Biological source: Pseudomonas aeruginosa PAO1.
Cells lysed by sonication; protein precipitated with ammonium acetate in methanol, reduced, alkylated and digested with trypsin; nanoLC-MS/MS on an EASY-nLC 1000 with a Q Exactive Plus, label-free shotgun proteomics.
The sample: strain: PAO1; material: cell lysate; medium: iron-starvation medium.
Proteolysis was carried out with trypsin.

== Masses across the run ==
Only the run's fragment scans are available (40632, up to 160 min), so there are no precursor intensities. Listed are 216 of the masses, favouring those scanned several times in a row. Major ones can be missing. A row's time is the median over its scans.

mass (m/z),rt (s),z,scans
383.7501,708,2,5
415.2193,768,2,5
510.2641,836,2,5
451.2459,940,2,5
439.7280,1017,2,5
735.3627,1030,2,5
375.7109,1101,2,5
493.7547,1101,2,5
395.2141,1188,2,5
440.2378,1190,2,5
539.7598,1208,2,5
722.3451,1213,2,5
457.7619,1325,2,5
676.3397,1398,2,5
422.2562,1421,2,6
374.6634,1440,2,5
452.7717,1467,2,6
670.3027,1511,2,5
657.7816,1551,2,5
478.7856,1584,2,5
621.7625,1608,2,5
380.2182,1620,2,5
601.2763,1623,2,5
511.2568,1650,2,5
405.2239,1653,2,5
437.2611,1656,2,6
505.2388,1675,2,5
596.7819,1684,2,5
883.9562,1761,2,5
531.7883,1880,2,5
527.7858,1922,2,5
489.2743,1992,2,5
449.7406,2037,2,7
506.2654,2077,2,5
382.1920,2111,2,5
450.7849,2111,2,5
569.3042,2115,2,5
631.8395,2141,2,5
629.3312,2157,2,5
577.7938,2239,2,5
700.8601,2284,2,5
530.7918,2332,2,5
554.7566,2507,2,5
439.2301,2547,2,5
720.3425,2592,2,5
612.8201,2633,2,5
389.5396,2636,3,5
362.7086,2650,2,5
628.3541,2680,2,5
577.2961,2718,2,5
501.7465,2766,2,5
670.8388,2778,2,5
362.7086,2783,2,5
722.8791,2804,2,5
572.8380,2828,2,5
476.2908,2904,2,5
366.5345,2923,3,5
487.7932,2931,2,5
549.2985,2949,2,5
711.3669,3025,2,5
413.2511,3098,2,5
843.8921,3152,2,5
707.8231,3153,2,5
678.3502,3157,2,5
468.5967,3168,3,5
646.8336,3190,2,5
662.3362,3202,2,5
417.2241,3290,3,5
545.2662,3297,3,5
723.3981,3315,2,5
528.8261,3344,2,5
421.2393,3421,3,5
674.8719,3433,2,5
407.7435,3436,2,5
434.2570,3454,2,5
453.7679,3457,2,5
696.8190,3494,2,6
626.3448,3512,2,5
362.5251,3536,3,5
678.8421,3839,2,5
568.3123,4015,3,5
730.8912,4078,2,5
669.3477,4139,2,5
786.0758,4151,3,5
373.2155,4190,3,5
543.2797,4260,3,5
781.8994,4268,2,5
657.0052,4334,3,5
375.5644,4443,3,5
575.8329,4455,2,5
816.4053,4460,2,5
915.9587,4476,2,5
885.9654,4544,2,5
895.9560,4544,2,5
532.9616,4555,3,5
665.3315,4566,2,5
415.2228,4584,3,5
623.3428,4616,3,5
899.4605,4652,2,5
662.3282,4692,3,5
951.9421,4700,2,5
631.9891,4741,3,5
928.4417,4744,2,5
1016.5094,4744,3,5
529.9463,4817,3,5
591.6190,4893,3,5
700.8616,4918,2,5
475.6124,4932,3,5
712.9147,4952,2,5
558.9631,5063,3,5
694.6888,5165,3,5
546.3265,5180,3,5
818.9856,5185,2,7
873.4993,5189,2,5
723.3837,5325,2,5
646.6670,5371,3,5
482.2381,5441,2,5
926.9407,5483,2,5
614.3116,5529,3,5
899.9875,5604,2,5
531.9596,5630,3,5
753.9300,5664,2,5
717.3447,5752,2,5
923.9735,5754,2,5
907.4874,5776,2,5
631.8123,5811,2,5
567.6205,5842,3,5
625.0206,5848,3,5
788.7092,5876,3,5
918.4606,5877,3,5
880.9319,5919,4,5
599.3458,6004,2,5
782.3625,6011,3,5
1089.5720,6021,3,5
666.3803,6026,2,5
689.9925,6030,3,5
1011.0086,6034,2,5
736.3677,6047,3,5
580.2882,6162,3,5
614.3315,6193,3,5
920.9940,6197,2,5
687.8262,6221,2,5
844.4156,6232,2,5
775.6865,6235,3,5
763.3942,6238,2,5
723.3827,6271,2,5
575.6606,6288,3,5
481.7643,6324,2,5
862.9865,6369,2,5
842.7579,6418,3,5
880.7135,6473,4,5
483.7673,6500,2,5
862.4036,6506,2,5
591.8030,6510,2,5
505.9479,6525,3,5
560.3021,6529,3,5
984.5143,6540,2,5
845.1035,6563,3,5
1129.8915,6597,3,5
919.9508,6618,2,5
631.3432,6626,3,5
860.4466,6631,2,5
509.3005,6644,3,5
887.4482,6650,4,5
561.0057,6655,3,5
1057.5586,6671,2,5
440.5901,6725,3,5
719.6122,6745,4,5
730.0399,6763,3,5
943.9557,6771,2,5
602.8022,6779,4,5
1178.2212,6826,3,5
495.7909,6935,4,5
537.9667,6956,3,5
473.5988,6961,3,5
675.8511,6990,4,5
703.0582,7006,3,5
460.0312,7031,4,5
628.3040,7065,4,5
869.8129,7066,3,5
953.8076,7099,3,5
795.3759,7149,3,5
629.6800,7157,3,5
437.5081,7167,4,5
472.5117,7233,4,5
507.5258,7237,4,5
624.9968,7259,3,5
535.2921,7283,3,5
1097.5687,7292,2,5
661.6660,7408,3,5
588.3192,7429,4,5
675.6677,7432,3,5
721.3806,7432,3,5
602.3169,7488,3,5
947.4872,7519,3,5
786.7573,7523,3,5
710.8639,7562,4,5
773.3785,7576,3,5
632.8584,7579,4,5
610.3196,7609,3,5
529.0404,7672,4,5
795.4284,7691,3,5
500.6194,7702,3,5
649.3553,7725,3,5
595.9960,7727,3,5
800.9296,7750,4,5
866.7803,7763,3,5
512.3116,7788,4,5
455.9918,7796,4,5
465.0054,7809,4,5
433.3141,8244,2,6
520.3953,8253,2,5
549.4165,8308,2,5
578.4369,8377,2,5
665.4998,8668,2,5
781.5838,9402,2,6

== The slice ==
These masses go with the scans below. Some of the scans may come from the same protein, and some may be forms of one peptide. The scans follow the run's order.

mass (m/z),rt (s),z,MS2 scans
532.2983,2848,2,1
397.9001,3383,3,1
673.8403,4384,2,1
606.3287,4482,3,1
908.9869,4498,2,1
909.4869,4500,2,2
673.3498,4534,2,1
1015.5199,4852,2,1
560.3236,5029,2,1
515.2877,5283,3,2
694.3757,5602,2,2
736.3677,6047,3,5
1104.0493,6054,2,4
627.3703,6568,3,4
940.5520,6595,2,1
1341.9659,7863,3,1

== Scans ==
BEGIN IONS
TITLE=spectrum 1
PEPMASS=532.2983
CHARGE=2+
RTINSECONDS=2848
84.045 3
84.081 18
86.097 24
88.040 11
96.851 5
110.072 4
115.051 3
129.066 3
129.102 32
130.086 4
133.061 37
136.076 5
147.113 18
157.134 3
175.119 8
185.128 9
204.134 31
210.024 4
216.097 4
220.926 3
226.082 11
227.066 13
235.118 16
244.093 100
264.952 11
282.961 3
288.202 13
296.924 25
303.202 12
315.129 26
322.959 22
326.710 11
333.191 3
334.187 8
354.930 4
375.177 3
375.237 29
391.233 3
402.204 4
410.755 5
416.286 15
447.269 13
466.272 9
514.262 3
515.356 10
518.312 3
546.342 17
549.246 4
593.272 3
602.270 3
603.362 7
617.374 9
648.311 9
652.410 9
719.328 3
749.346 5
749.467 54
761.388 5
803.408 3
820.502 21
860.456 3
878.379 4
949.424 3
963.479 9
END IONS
What each peak is:
m/z 147.113: y1 +K
m/z 204.134: y2 +G
m/z 303.202: y3 +V
m/z 416.286: y4 +L
m/z 515.356: y5 +V
m/z 652.410: y6 +H
m/z 326.710: y6 2+
m/z 749.467: y7 +P
m/z 375.237: y7 2+
m/z 820.502: y8 +A
m/z 410.755: y8 2+
m/z 244.093: b2 +DQ
m/z 315.129: b3 +A
m/z 549.246: b5 +PH
m/z 648.311: b6 +V
m/z 761.388: b7 +L
m/z 860.456: b8 +V
m/z 129.102: y1-H2O
m/z 130.086: y1-NH3
m/z 466.272: y9-NH3 2+
m/z 226.082: b2-H2O
m/z 227.066: b2-NH3
m/z 88.040: a1
m/z 216.097: a2
m/z 235.118: int(PH)
m/z 334.187: int(PHV)
m/z 447.269: int(PHVL)
m/z 546.342: int(PHVLV)
m/z 603.362: int(PHVLVG)
m/z 84.045: imm. Q-NH3
m/z 84.081: imm. K-NH3
m/z 86.097: imm. L/I
m/z 110.072: imm. H
Interpretation: DQAPHVLVGK
Assignment confidence: very high, 99%

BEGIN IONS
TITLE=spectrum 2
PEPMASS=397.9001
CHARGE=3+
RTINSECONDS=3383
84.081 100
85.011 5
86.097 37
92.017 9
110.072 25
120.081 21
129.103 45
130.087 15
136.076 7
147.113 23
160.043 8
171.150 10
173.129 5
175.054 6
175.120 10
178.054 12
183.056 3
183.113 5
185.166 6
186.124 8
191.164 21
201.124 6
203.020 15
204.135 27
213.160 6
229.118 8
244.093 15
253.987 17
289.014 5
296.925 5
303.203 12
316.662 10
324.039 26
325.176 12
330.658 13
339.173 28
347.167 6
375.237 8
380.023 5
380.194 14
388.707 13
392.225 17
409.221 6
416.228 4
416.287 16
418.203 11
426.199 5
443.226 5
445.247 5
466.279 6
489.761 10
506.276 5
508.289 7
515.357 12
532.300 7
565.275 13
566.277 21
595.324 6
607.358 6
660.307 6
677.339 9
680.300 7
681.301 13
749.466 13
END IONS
Against scan 1, this peptide measures about 128.10 Da heavier. Recurring here: that scan's y1, y2, y3, y4, y5, y7 and y7 2+. Shifted by that mass: scan 1's b3 to 443.226 (b4 here), b5 to 677.339 (b6 here).
What each peak is:
m/z 147.113: y1 +K
m/z 204.135: y2 +G
m/z 303.203: y3 +V
m/z 416.287: y4 +L
m/z 515.357: y5 +V
m/z 749.466: y7 +PH
m/z 375.237: y7 2+
m/z 532.300: y10 2+ +DQA
m/z 443.226: b4
m/z 677.339: b6 +PH
m/z 339.173: b6 2+
m/z 388.707: b7 2+ +V
m/z 445.247: b8 2+ +L
m/z 129.103: y1-H2O
m/z 130.087: y1-NH3
m/z 186.124: y2-H2O
m/z 426.199: b4-NH3
m/z 660.307: b6-NH3
m/z 330.658: b6-NH3 2+
m/z 380.194: b7-NH3 2+
m/z 392.225: precursor-NH3 3+
m/z 84.081: imm. K-NH3
m/z 86.097: imm. L/I
m/z 110.072: imm. H
Interpretation: KDQAPHVLVGK
Assignment confidence: very high, 99%

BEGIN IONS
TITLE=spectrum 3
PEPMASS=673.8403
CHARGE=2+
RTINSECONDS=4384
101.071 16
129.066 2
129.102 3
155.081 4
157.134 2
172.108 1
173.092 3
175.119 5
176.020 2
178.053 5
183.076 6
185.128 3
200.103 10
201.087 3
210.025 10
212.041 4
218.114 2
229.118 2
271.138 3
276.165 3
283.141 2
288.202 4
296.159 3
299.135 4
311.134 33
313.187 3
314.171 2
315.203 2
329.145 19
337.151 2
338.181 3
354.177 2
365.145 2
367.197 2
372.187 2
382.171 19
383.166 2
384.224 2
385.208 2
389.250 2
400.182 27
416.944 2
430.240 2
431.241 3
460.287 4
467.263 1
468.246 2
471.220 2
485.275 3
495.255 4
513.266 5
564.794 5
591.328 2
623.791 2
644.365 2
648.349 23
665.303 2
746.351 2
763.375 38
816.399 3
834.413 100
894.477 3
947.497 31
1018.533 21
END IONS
What each peak is:
m/z 175.119: y1 +R
m/z 276.165: y2 +T
m/z 389.250: y3 +L
m/z 460.287: y4 +A
m/z 591.328: y5 +M
m/z 648.349: y6 +G
m/z 763.375: y7 +N[Deamidated]
m/z 834.413: y8 +A
m/z 947.497: y9 +I
m/z 1018.533: y10 +A
m/z 201.087: b2 +EA
m/z 329.145: b3 +Q
m/z 400.182: b4 +A
m/z 513.266: b5 +I
m/z 746.351: y7-NH3
m/z 816.399: y8-H2O
m/z 564.794: y11-H2O 2+
m/z 183.076: b2-H2O
m/z 311.134: b3-H2O
m/z 382.171: b4-H2O
m/z 495.255: b5-H2O
m/z 173.092: a2
m/z 372.187: a4
m/z 157.134: int(AI-CO)
m/z 172.108: int(AQ-CO)
m/z 185.128: int(AI)
m/z 200.103: int(AQ)
m/z 271.138: int(AQA)
m/z 313.187: int(QAI)
m/z 384.224: int(AQAI)
m/z 101.071: imm. Q
Interpretation: EAQAIAN[Deamidated]GMALTR
Assignment confidence: very high, 99%

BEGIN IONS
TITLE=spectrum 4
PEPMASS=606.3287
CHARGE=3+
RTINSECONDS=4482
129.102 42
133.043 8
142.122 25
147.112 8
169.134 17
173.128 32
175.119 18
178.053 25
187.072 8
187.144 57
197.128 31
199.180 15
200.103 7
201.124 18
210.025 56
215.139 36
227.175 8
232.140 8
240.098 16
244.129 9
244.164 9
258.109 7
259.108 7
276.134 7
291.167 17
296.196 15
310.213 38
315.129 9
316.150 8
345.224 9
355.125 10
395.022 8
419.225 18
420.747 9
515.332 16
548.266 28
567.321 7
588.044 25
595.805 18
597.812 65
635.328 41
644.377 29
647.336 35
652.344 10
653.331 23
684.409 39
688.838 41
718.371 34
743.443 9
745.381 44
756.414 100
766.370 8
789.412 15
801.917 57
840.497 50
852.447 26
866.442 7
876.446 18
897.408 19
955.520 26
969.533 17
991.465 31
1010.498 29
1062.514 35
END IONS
What each peak is:
m/z 147.112: y1 +K
m/z 291.167: y3 +GS
m/z 419.225: y4 +Q
m/z 548.266: y5 +E
m/z 647.336: y6 +V
m/z 718.371: y7 +A
m/z 789.412: y8 +A
m/z 876.446: y9 +S
m/z 991.465: y10 +D
m/z 1062.514: y11 +A
m/z 595.805: y12 2+ +K
m/z 688.838: y14 2+ +AD
m/z 745.381: y15 2+ +L
m/z 801.917: y16 2+ +L
m/z 852.447: y17 2+ +T
m/z 215.139: b2 +LT
m/z 129.102: y1-H2O
m/z 197.128: b2-H2O
m/z 310.213: b3-H2O
m/z 187.144: a2
m/z 315.129: int(EQG)
Interpretation: LTLLADKADSAAVEQGSK
Assignment confidence: very high, 99%

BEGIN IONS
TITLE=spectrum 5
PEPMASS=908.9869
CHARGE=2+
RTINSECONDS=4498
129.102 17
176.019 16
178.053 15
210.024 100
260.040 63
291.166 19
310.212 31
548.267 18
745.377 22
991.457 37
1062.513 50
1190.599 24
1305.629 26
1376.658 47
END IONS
The same neutral mass as scan 4, at another charge and at about the same time. Shared peaks include that scan's y3, y5, y10, y11 and y15 2+.
What each peak is:
m/z 291.166: y3 +GSK
m/z 548.267: y5 +EQ
m/z 991.457: y10
m/z 1062.513: y11 +A
m/z 1190.599: y12 +K
m/z 1305.629: y13 +D
m/z 1376.658: y14 +A
m/z 745.377: y15 2+ +L
m/z 129.102: y1-H2O
m/z 310.212: b3-H2O
Interpretation: LTLLADKADSAAVEQGSK
Assignment confidence: high, 90%

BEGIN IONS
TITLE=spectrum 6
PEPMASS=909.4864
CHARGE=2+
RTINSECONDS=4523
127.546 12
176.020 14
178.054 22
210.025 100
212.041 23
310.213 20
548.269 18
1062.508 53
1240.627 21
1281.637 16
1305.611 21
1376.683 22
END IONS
What each peak is:
m/z 548.269: y5
m/z 1062.508: y11
m/z 1305.611: y13 +DK
m/z 1376.683: y14 +A
m/z 310.213: b3-H2O
Interpretation: LTLLADKADSAAVEQGSK via the M+1 peak
Assignment confidence: low, 60%

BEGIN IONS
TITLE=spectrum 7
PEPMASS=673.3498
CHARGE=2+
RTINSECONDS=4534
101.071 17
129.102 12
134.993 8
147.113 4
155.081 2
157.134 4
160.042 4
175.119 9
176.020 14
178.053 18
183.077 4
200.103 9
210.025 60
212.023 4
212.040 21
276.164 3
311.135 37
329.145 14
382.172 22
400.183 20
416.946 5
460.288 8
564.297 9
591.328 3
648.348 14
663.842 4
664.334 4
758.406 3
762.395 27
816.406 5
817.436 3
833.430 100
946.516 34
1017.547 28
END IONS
Against scan 3, the neutral mass is about 0.98 Da lighter. Recurring here: that scan's b3, b4, y1, y2, y4, y5 and y6. Shifted by that mass: scan 3's y7 to 762.395, y8 to 833.430, y9 to 946.516, y10 to 1017.547.
What each peak is:
m/z 175.119: y1 +R
m/z 276.164: y2 +T
m/z 460.288: y4 +AL
m/z 591.328: y5 +M
m/z 648.348: y6 +G
m/z 762.395: y7 +N
m/z 833.430: y8 +A
m/z 946.516: y9 +I
m/z 1017.547: y10 +A
m/z 329.145: b3 +EAQ
m/z 400.183: b4 +A
m/z 816.406: y8-NH3
m/z 564.297: y11-H2O 2+
m/z 183.077: b2-H2O
m/z 311.135: b3-H2O
m/z 382.172: b4-H2O
m/z 200.103: int(AQ)
m/z 101.071: imm. Q
Interpretation: EAQAIANGMALTR
Assignment confidence: very high, 99%

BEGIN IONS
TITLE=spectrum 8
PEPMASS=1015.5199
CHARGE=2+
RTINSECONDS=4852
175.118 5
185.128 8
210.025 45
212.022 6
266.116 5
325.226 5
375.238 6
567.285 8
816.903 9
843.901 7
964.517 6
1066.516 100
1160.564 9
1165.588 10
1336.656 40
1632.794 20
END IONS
What each peak is:
m/z 175.118: y1 +R
m/z 375.238: y3 +TV
m/z 1066.516: y10
m/z 1165.588: y11 +V
m/z 1336.656: y13 +GN
m/z 1632.794: y16 +PAQ
m/z 816.903: y16 2+
m/z 185.128: b2 +AI
m/z 964.517: b10
m/z 567.285: int(PAQGNV)
Interpretation: AIVNPAQGNVPAGTYSDTVR
Assignment confidence: high, 90%

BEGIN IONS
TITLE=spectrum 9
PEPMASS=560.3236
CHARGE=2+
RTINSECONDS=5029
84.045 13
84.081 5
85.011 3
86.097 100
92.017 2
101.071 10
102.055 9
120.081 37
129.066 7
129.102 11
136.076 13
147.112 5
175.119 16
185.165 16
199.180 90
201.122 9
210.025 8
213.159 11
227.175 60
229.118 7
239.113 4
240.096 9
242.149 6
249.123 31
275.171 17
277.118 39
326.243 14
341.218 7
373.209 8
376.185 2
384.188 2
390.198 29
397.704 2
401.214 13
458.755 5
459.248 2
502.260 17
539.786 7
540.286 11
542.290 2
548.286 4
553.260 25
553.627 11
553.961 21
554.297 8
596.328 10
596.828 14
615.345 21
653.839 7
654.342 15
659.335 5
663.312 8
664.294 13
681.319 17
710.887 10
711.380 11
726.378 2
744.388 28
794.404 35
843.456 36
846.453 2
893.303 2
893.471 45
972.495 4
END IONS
What each peak is:
m/z 147.112: y1 +K
m/z 275.171: y3 +GA
m/z 390.198: y4 +N[Deamidated]
m/z 553.260: y5 +Y
m/z 681.319: y6 +Q
m/z 794.404: y7 +L
m/z 397.704: y7 2+
m/z 893.471: y8 +V
m/z 227.175: b2 +LI
m/z 326.243: b3 +V
m/z 129.102: y1-H2O
m/z 201.122: y2-NH3
m/z 664.294: y6-NH3
m/z 199.180: a2
m/z 129.066: int(GA)
m/z 185.165: int(IV-CO)
m/z 213.159: int(IV)
m/z 242.149: int(LQ)
m/z 341.218: int(VLQ)
m/z 84.045: imm. Q-NH3
m/z 84.081: imm. K-NH3
m/z 86.097: imm. L/I
m/z 101.071: imm. Q
m/z 136.076: imm. Y
Interpretation: LIVLQYN[Deamidated]GAK
Assignment confidence: very high, 99%

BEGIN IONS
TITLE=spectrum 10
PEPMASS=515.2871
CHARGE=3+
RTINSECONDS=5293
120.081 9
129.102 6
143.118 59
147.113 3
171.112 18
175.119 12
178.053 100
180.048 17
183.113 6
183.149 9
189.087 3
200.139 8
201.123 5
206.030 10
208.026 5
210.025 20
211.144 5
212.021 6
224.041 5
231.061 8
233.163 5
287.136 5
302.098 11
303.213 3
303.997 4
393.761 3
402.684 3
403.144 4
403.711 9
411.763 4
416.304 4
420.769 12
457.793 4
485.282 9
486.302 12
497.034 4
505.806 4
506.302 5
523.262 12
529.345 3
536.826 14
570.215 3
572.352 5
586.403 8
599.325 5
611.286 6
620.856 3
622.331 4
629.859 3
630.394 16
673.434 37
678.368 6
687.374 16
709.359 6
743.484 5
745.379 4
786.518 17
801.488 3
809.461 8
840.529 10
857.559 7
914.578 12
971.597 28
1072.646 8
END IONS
What each peak is:
m/z 175.119: y1 +R
m/z 303.213: y2 +K
m/z 586.403: y5 +AVL
m/z 673.434: y6 +S
m/z 786.518: y7 +I
m/z 393.761: y7 2+
m/z 857.559: y8 +A
m/z 914.578: y9 +G
m/z 457.793: y9 2+
m/z 971.597: y10 +G
m/z 486.302: y10 2+
m/z 1072.646: y11 +T
m/z 536.826: y11 2+
m/z 629.859: y13 2+ +DA
m/z 687.374: y14 2+ +D
m/z 171.112: b2 +AV
m/z 200.139: y3-NH3 2+
m/z 840.529: y8-NH3
m/z 420.769: y8-NH3 2+
m/z 620.856: y13-H2O 2+
m/z 678.368: y14-H2O 2+
m/z 143.118: a2
m/z 183.113: int(IS-H2O)
m/z 201.123: int(IS)
m/z 231.061: int(DD)
m/z 287.136: int(ATGG)
m/z 302.098: int(DDA)
m/z 403.144: int(DDAT)
Interpretation: AVDDATGGAISAVLKR
Assignment confidence: very high, 99%

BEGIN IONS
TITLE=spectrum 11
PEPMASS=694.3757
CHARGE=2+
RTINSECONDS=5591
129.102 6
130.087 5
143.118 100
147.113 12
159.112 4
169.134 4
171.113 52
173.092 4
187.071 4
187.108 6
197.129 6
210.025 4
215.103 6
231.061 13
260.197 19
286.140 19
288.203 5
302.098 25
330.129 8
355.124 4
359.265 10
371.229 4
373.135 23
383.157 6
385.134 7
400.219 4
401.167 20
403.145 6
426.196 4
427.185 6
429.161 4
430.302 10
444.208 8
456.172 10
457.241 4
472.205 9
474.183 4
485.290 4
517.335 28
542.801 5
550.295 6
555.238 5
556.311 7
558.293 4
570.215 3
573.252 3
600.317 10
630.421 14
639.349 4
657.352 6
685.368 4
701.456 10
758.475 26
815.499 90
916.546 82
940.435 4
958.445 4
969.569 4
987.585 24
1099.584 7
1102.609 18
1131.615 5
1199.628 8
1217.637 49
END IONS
Compared with scan 10, the neutral mass is about 156.10 Da lighter. Recurring here: that scan's b2. Moved by the same mass: scan 10's y2 to 147.113 (y1 here), y5 to 430.302 (y4 here), y6 to 517.335 (y5 here), y7 to 630.421 (y6 here), y8 to 701.456 (y7 here).
What each peak is:
m/z 147.113: y1 +K
m/z 260.197: y2 +L
m/z 359.265: y3 +V
m/z 430.302: y4 +A
m/z 517.335: y5 +S
m/z 630.421: y6 +I
m/z 701.456: y7 +A
m/z 758.475: y8 +G
m/z 815.499: y9 +G
m/z 916.546: y10 +T
m/z 987.585: y11 +A
m/z 1102.609: y12 +D
m/z 1217.637: y13 +D
m/z 171.113: b2 +AV
m/z 286.140: b3 +D
m/z 401.167: b4 +D
m/z 472.205: b5 +A
m/z 573.252: b6 +T
m/z 958.445: b11
m/z 129.102: y1-H2O
m/z 130.087: y1-NH3
m/z 371.229: y8-NH3 2+
m/z 969.569: y11-H2O
m/z 485.290: y11-H2O 2+
m/z 542.801: y12-H2O 2+
m/z 1199.628: y13-H2O
m/z 600.317: y13-H2O 2+
m/z 383.157: b4-H2O
m/z 555.238: b6-H2O
m/z 940.435: b11-H2O
m/z 143.118: a2
m/z 444.208: a5
m/z 685.368: precursor-H2O 2+
m/z 173.092: int(AT)
m/z 187.071: int(DA)
m/z 187.108: int(VD-CO)
m/z 215.103: int(VD)
m/z 231.061: int(DD)
m/z 302.098: int(DDA)
m/z 330.129: int(VDD)
m/z 403.145: int(DDAT)
Interpretation: AVDDATGGAISAVLK
Assignment confidence: very high, 99%

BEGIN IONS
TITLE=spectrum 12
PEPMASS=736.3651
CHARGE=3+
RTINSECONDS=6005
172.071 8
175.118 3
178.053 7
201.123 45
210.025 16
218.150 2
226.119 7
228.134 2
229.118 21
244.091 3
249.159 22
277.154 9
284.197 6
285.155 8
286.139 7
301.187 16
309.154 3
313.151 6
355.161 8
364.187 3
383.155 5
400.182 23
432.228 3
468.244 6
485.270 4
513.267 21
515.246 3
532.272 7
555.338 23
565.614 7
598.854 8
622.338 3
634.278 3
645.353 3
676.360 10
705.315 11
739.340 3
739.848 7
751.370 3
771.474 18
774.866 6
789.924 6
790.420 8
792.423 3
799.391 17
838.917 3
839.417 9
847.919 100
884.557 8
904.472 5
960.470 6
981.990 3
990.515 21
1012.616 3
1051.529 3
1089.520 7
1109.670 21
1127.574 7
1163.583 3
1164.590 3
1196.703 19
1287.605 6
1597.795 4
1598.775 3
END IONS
What each peak is:
m/z 218.150: y2 +AK
m/z 532.272: y5 +GEQ
m/z 645.353: y6 +L
m/z 792.423: y7 +F
m/z 990.515: y9 +PT
m/z 1127.574: y10 +H
m/z 1287.605: y11 +C[Carbamidomethyl]
m/z 799.391: y14 2+ +PNV
m/z 847.919: y15 2+ +P
m/z 229.118: b2 +DL
m/z 286.139: b3 +G
m/z 400.182: b4 +N
m/z 513.267: b5 +L
m/z 515.246: y5-NH3
m/z 838.917: y15-H2O 2+
m/z 383.155: b4-NH3
m/z 201.123: a2
m/z 485.270: a5
m/z 172.071: int(GN)
m/z 228.134: int(NL)
m/z 285.155: int(LGN)
m/z 309.154: int(PPN)
m/z 705.315: int(PPNVC[Carbamidomethyl]H)
Interpretation: DLGNLPPNVC[Carbamidomethyl]HPTFLGEQAK
Assignment confidence: high, 90%
Further peaks fit a co-eluting peptide: YISPQIAQQLALK [z=2] - b2 277.154, b3 364.187, y7 771.474, y8 884.557, y9 1012.616, y10 1109.670, y11 1196.703

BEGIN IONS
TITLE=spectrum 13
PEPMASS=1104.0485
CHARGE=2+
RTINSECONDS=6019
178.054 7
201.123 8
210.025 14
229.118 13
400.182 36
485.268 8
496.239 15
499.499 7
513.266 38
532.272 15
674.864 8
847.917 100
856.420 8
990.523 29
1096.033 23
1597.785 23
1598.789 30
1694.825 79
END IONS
The same neutral mass as scan 12, at another charge and at about the same time. The peaks in common include scan 12's b2, b4, b5, y5, y9 and y15 2+.
What each peak is:
m/z 532.272: y5
m/z 990.523: y9
m/z 1597.785: y14
m/z 1694.825: y15 +P
m/z 847.917: y15 2+
m/z 229.118: b2 +DL
m/z 400.182: b4 +GN
m/z 513.266: b5 +L
m/z 496.239: b5-NH3
m/z 201.123: a2
m/z 485.268: a5
m/z 1598.789: y14 isotope
Interpretation: DLGNLPPNVC[Carbamidomethyl]HPTFLGEQAK
Assignment confidence: high, 90%

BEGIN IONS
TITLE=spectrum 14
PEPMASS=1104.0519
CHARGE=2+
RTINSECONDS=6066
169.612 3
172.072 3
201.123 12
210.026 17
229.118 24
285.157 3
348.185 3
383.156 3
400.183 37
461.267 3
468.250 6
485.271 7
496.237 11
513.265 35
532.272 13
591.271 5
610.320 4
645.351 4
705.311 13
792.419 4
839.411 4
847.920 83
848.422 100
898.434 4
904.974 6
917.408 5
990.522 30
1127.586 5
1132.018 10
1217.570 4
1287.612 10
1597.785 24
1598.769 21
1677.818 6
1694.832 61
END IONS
Same precursor as scan 13. Shared peaks include that scan's b2, b4, b5, y5, y9, y14, y15 and y15 2+.
What each peak is:
m/z 532.272: y5
m/z 645.351: y6 +L
m/z 792.419: y7 +F
m/z 990.522: y9 +PT
m/z 1127.586: y10 +H
m/z 1287.612: y11 +C[Carbamidomethyl]
m/z 1597.785: y14 +PNV
m/z 1694.832: y15 +P
m/z 847.920: y15 2+
m/z 229.118: b2 +DL
m/z 400.183: b4 +GN
m/z 513.265: b5 +L
m/z 610.320: b6 +P
m/z 1217.570: b11
m/z 1677.818: y15-NH3
m/z 839.411: y15-NH3 2+
m/z 383.156: b4-NH3
m/z 496.237: b5-NH3
m/z 201.123: a2
m/z 485.271: a5
m/z 172.072: int(GN)
m/z 285.157: int(LGN)
m/z 705.311: int(PPNVC[Carbamidomethyl]H)
m/z 848.422: y15 2+ isotope
Interpretation: DLGNLPPNVC[Carbamidomethyl]HPTFLGEQAK
Assignment confidence: very high, 99%

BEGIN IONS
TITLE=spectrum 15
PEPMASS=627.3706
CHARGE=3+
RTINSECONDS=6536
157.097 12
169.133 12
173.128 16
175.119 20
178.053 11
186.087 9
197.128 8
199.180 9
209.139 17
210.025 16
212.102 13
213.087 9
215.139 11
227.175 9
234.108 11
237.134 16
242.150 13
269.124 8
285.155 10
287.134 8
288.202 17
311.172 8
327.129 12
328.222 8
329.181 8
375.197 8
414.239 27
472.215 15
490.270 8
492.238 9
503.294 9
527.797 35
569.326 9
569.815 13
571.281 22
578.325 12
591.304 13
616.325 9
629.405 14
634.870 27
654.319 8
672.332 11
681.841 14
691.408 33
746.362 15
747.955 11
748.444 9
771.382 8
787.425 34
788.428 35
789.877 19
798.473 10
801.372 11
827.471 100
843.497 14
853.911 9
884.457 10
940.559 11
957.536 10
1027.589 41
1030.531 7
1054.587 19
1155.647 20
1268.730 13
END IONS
What each peak is:
m/z 175.119: y1 +R
m/z 375.197: y3 +AE
m/z 503.294: y4 +K
m/z 827.471: y7 +PNL
m/z 414.239: y7 2+
m/z 1027.589: y9 +SL
m/z 1155.647: y10 +Q
m/z 578.325: y10 2+
m/z 1268.730: y11 +L
m/z 634.870: y11 2+
m/z 691.408: y12 2+ +L
m/z 747.955: y13 2+ +L
m/z 798.473: y14 2+ +T
m/z 157.097: b2 +VG
m/z 285.155: b3 +Q
m/z 287.134: y2-NH3
m/z 569.326: y10-H2O 2+
m/z 569.815: y10-NH3 2+
m/z 311.172: int(LQS-H2O)
m/z 328.222: int(TLL)
m/z 329.181: int(LQS)
Interpretation: VGQTLLLQSLPNLKAER
Assignment confidence: very high, 99%

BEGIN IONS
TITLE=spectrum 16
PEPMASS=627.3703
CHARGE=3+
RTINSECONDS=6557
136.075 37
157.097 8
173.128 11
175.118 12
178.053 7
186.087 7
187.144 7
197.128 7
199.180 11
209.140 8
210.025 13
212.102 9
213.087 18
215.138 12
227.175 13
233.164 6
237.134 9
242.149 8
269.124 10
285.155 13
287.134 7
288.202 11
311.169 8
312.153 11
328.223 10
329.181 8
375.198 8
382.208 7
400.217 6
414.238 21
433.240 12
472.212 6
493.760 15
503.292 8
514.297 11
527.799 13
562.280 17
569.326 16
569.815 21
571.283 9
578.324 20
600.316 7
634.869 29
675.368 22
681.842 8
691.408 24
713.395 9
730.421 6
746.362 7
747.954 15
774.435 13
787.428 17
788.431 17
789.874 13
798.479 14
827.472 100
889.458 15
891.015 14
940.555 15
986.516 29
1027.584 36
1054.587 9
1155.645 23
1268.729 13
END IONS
The same precursor as scan 15 and at about the same time. The peaks in common include that scan's y9, y10, y10 2+, y11, y11 2+, y12 2+, y13 2+ and y14 2+.
What each peak is:
m/z 175.118: y1 +R
m/z 375.198: y3 +AE
m/z 503.292: y4 +K
m/z 730.421: y6 +NL
m/z 827.472: y7 +P
m/z 414.238: y7 2+
m/z 1027.584: y9 +SL
m/z 514.297: y9 2+
m/z 1155.645: y10 +Q
m/z 578.324: y10 2+
m/z 1268.729: y11 +L
m/z 634.869: y11 2+
m/z 691.408: y12 2+ +L
m/z 747.954: y13 2+ +L
m/z 798.479: y14 2+ +T
m/z 891.015: y16 2+ +GQ
m/z 157.097: b2 +VG
m/z 285.155: b3 +Q
m/z 287.134: y2-NH3
m/z 713.395: y6-NH3
m/z 569.326: y10-H2O 2+
m/z 569.815: y10-NH3 2+
m/z 940.555: precursor 2+
m/z 186.087: int(GQ)
m/z 187.144: int(TL-CO)
m/z 197.128: int(TL-H2O)
m/z 199.180: int(LL-CO)
m/z 212.102: int(PN)
m/z 215.138: int(TL)
m/z 227.175: int(LL)
m/z 242.149: int(LQ)
m/z 311.169: int(LQS-H2O)
m/z 328.223: int(TLL)
m/z 329.181: int(LQS)
m/z 400.217: int(GQTL)
Interpretation: VGQTLLLQSLPNLKAER
Assignment confidence: very high, 99%

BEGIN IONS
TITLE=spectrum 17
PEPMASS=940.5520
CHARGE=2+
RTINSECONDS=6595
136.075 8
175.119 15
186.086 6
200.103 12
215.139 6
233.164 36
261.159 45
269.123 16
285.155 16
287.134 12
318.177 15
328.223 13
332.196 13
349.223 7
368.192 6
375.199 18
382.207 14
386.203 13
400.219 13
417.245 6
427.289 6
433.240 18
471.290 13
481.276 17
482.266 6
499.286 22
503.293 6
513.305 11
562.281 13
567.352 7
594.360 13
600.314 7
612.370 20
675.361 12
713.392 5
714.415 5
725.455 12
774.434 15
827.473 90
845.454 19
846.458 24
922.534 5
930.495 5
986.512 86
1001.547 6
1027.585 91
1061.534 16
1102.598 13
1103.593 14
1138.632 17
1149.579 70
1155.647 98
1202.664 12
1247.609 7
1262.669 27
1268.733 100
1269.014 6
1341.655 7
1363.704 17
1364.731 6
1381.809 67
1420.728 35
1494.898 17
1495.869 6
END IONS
The same neutral mass as scan 16, at another charge. The peaks in common include scan 16's b3, y1, y3, y4, y7, y9, y10 and y11.
What each peak is:
m/z 175.119: y1 +R
m/z 375.199: y3 +AE
m/z 503.293: y4 +K
m/z 827.473: y7 +PNL
m/z 1027.585: y9 +SL
m/z 1155.647: y10 +Q
m/z 1268.733: y11 +L
m/z 1381.809: y12 +L
m/z 1494.898: y13 +L
m/z 285.155: b3 +VGQ
m/z 386.203: b4 +T
m/z 499.286: b5 +L
m/z 612.370: b6 +L
m/z 725.455: b7 +L
m/z 287.134: y2-NH3
m/z 713.392: y6-NH3
m/z 368.192: b4-H2O
m/z 481.276: b5-H2O
m/z 594.360: b6-H2O
m/z 922.534: b9-H2O
m/z 471.290: a5
m/z 186.086: int(GQ)
m/z 215.139: int(TL)
m/z 328.223: int(TLL)
m/z 400.219: int(GQTL)
Interpretation: VGQTLLLQSLPNLKAER
Assignment confidence: very high, 99%
Further peaks fit a co-eluting peptide: FLAQGTIYPDVIESAGAK [z=2] - b2 261.159, b3 332.196, y5 433.240, y6 562.281, y8 774.434, y10 986.512, y11 1149.579, y12 1262.669, y13 1363.704, y14 1420.728

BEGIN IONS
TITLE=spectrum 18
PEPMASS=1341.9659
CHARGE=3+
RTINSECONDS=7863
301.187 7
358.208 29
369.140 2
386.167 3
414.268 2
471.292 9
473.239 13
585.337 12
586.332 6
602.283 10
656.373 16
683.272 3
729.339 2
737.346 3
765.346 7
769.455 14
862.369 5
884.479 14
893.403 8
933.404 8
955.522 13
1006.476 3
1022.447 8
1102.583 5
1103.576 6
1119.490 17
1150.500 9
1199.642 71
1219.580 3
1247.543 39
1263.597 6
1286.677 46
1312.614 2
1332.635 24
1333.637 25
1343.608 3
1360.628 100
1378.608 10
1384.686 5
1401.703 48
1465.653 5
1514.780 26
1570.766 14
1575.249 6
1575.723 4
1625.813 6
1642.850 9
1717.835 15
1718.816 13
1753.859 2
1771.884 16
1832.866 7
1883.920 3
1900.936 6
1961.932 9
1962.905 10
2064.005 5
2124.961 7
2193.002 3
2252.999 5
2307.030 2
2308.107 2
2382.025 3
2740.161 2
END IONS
What each peak is:
m/z 301.187: y3 +GPK
m/z 358.208: y4 +G
m/z 471.292: y5 +I
m/z 585.337: y6 +N
m/z 656.373: y7 +A
m/z 769.455: y8 +I
m/z 884.479: y9 +D
m/z 955.522: y10 +A
m/z 1102.583: y11 +F
m/z 1199.642: y12 +P
m/z 1286.677: y13 +S
m/z 1401.703: y14 +D
m/z 1514.780: y15 +L
m/z 1642.850: y16 +Q
m/z 1771.884: y17 +E
m/z 1332.635: y24 2+
m/z 1883.920: y33 2+
m/z 862.369: b8
m/z 933.404: b9 +A
m/z 1119.490: b10 +W
m/z 1247.543: b11 +Q
m/z 1360.628: b12 +L
m/z 729.339: b13 2+ +P
m/z 1570.766: b14 +L
m/z 1717.835: b15 +F
m/z 1832.866: b16 +D
m/z 2124.961: b18 +EY
m/z 2252.999: b19 +Q
m/z 1384.686: y14-NH3
m/z 1625.813: y16-NH3
m/z 1753.859: y17-H2O
m/z 1343.608: b12-NH3
m/z 386.167: int(QEQ)
m/z 473.239: int(PLFD)
m/z 602.283: int(PLFDE)
m/z 765.346: int(PLFDEY)
Interpretation: AGEFADDRAWQLPLFDEYQEQLDSPFADIANIGGPK
Assignment confidence: high, 90%

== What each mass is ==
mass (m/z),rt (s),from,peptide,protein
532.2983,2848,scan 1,DQAPHVLVGK,pepA
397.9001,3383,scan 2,KDQAPHVLVGK,pepA
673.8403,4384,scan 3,EAQAIAN[Deamidated]GMALTR,pepA
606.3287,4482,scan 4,LTLLADKADSAAVEQGSK,pepA
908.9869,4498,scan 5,LTLLADKADSAAVEQGSK,pepA
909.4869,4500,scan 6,LTLLADKADSAAVEQGSK via the M+1 peak (uncertain),"pepA, if the peptide is right"
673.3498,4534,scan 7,EAQAIANGMALTR,pepA
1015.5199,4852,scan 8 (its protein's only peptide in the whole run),AIVNPAQGNVPAGTYSDTVR,Spore coat protein U/FanG domain-containing protein (Q9HVD9) (rests on one peptide)
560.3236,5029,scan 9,LIVLQYN[Deamidated]GAK,pepA
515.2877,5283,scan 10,AVDDATGGAISAVLKR,pepA
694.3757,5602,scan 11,AVDDATGGAISAVLK,pepA
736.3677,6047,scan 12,DLGNLPPNVC[Carbamidomethyl]HPTFLGEQAK,pepA
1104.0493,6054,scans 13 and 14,DLGNLPPNVC[Carbamidomethyl]HPTFLGEQAK,pepA
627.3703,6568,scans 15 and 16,VGQTLLLQSLPNLKAER,pepA
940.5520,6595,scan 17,VGQTLLLQSLPNLKAER,pepA
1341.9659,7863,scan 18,AGEFADDRAWQLPLFDEYQEQLDSPFADIANIGGPK,pepA

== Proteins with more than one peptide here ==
- Scans 1, 2, 3, 4, 5, 7, 9, 10, 11, 12, 13, 14, 15, 16, 17 and 18: 10 peptides of Cytosol aminopeptidase (pepA, O68822). These scans cover residues 34-49, 56-72, 156-206, 246-266 and 405-440 of its 495 residues. Scan 6 may belong here too.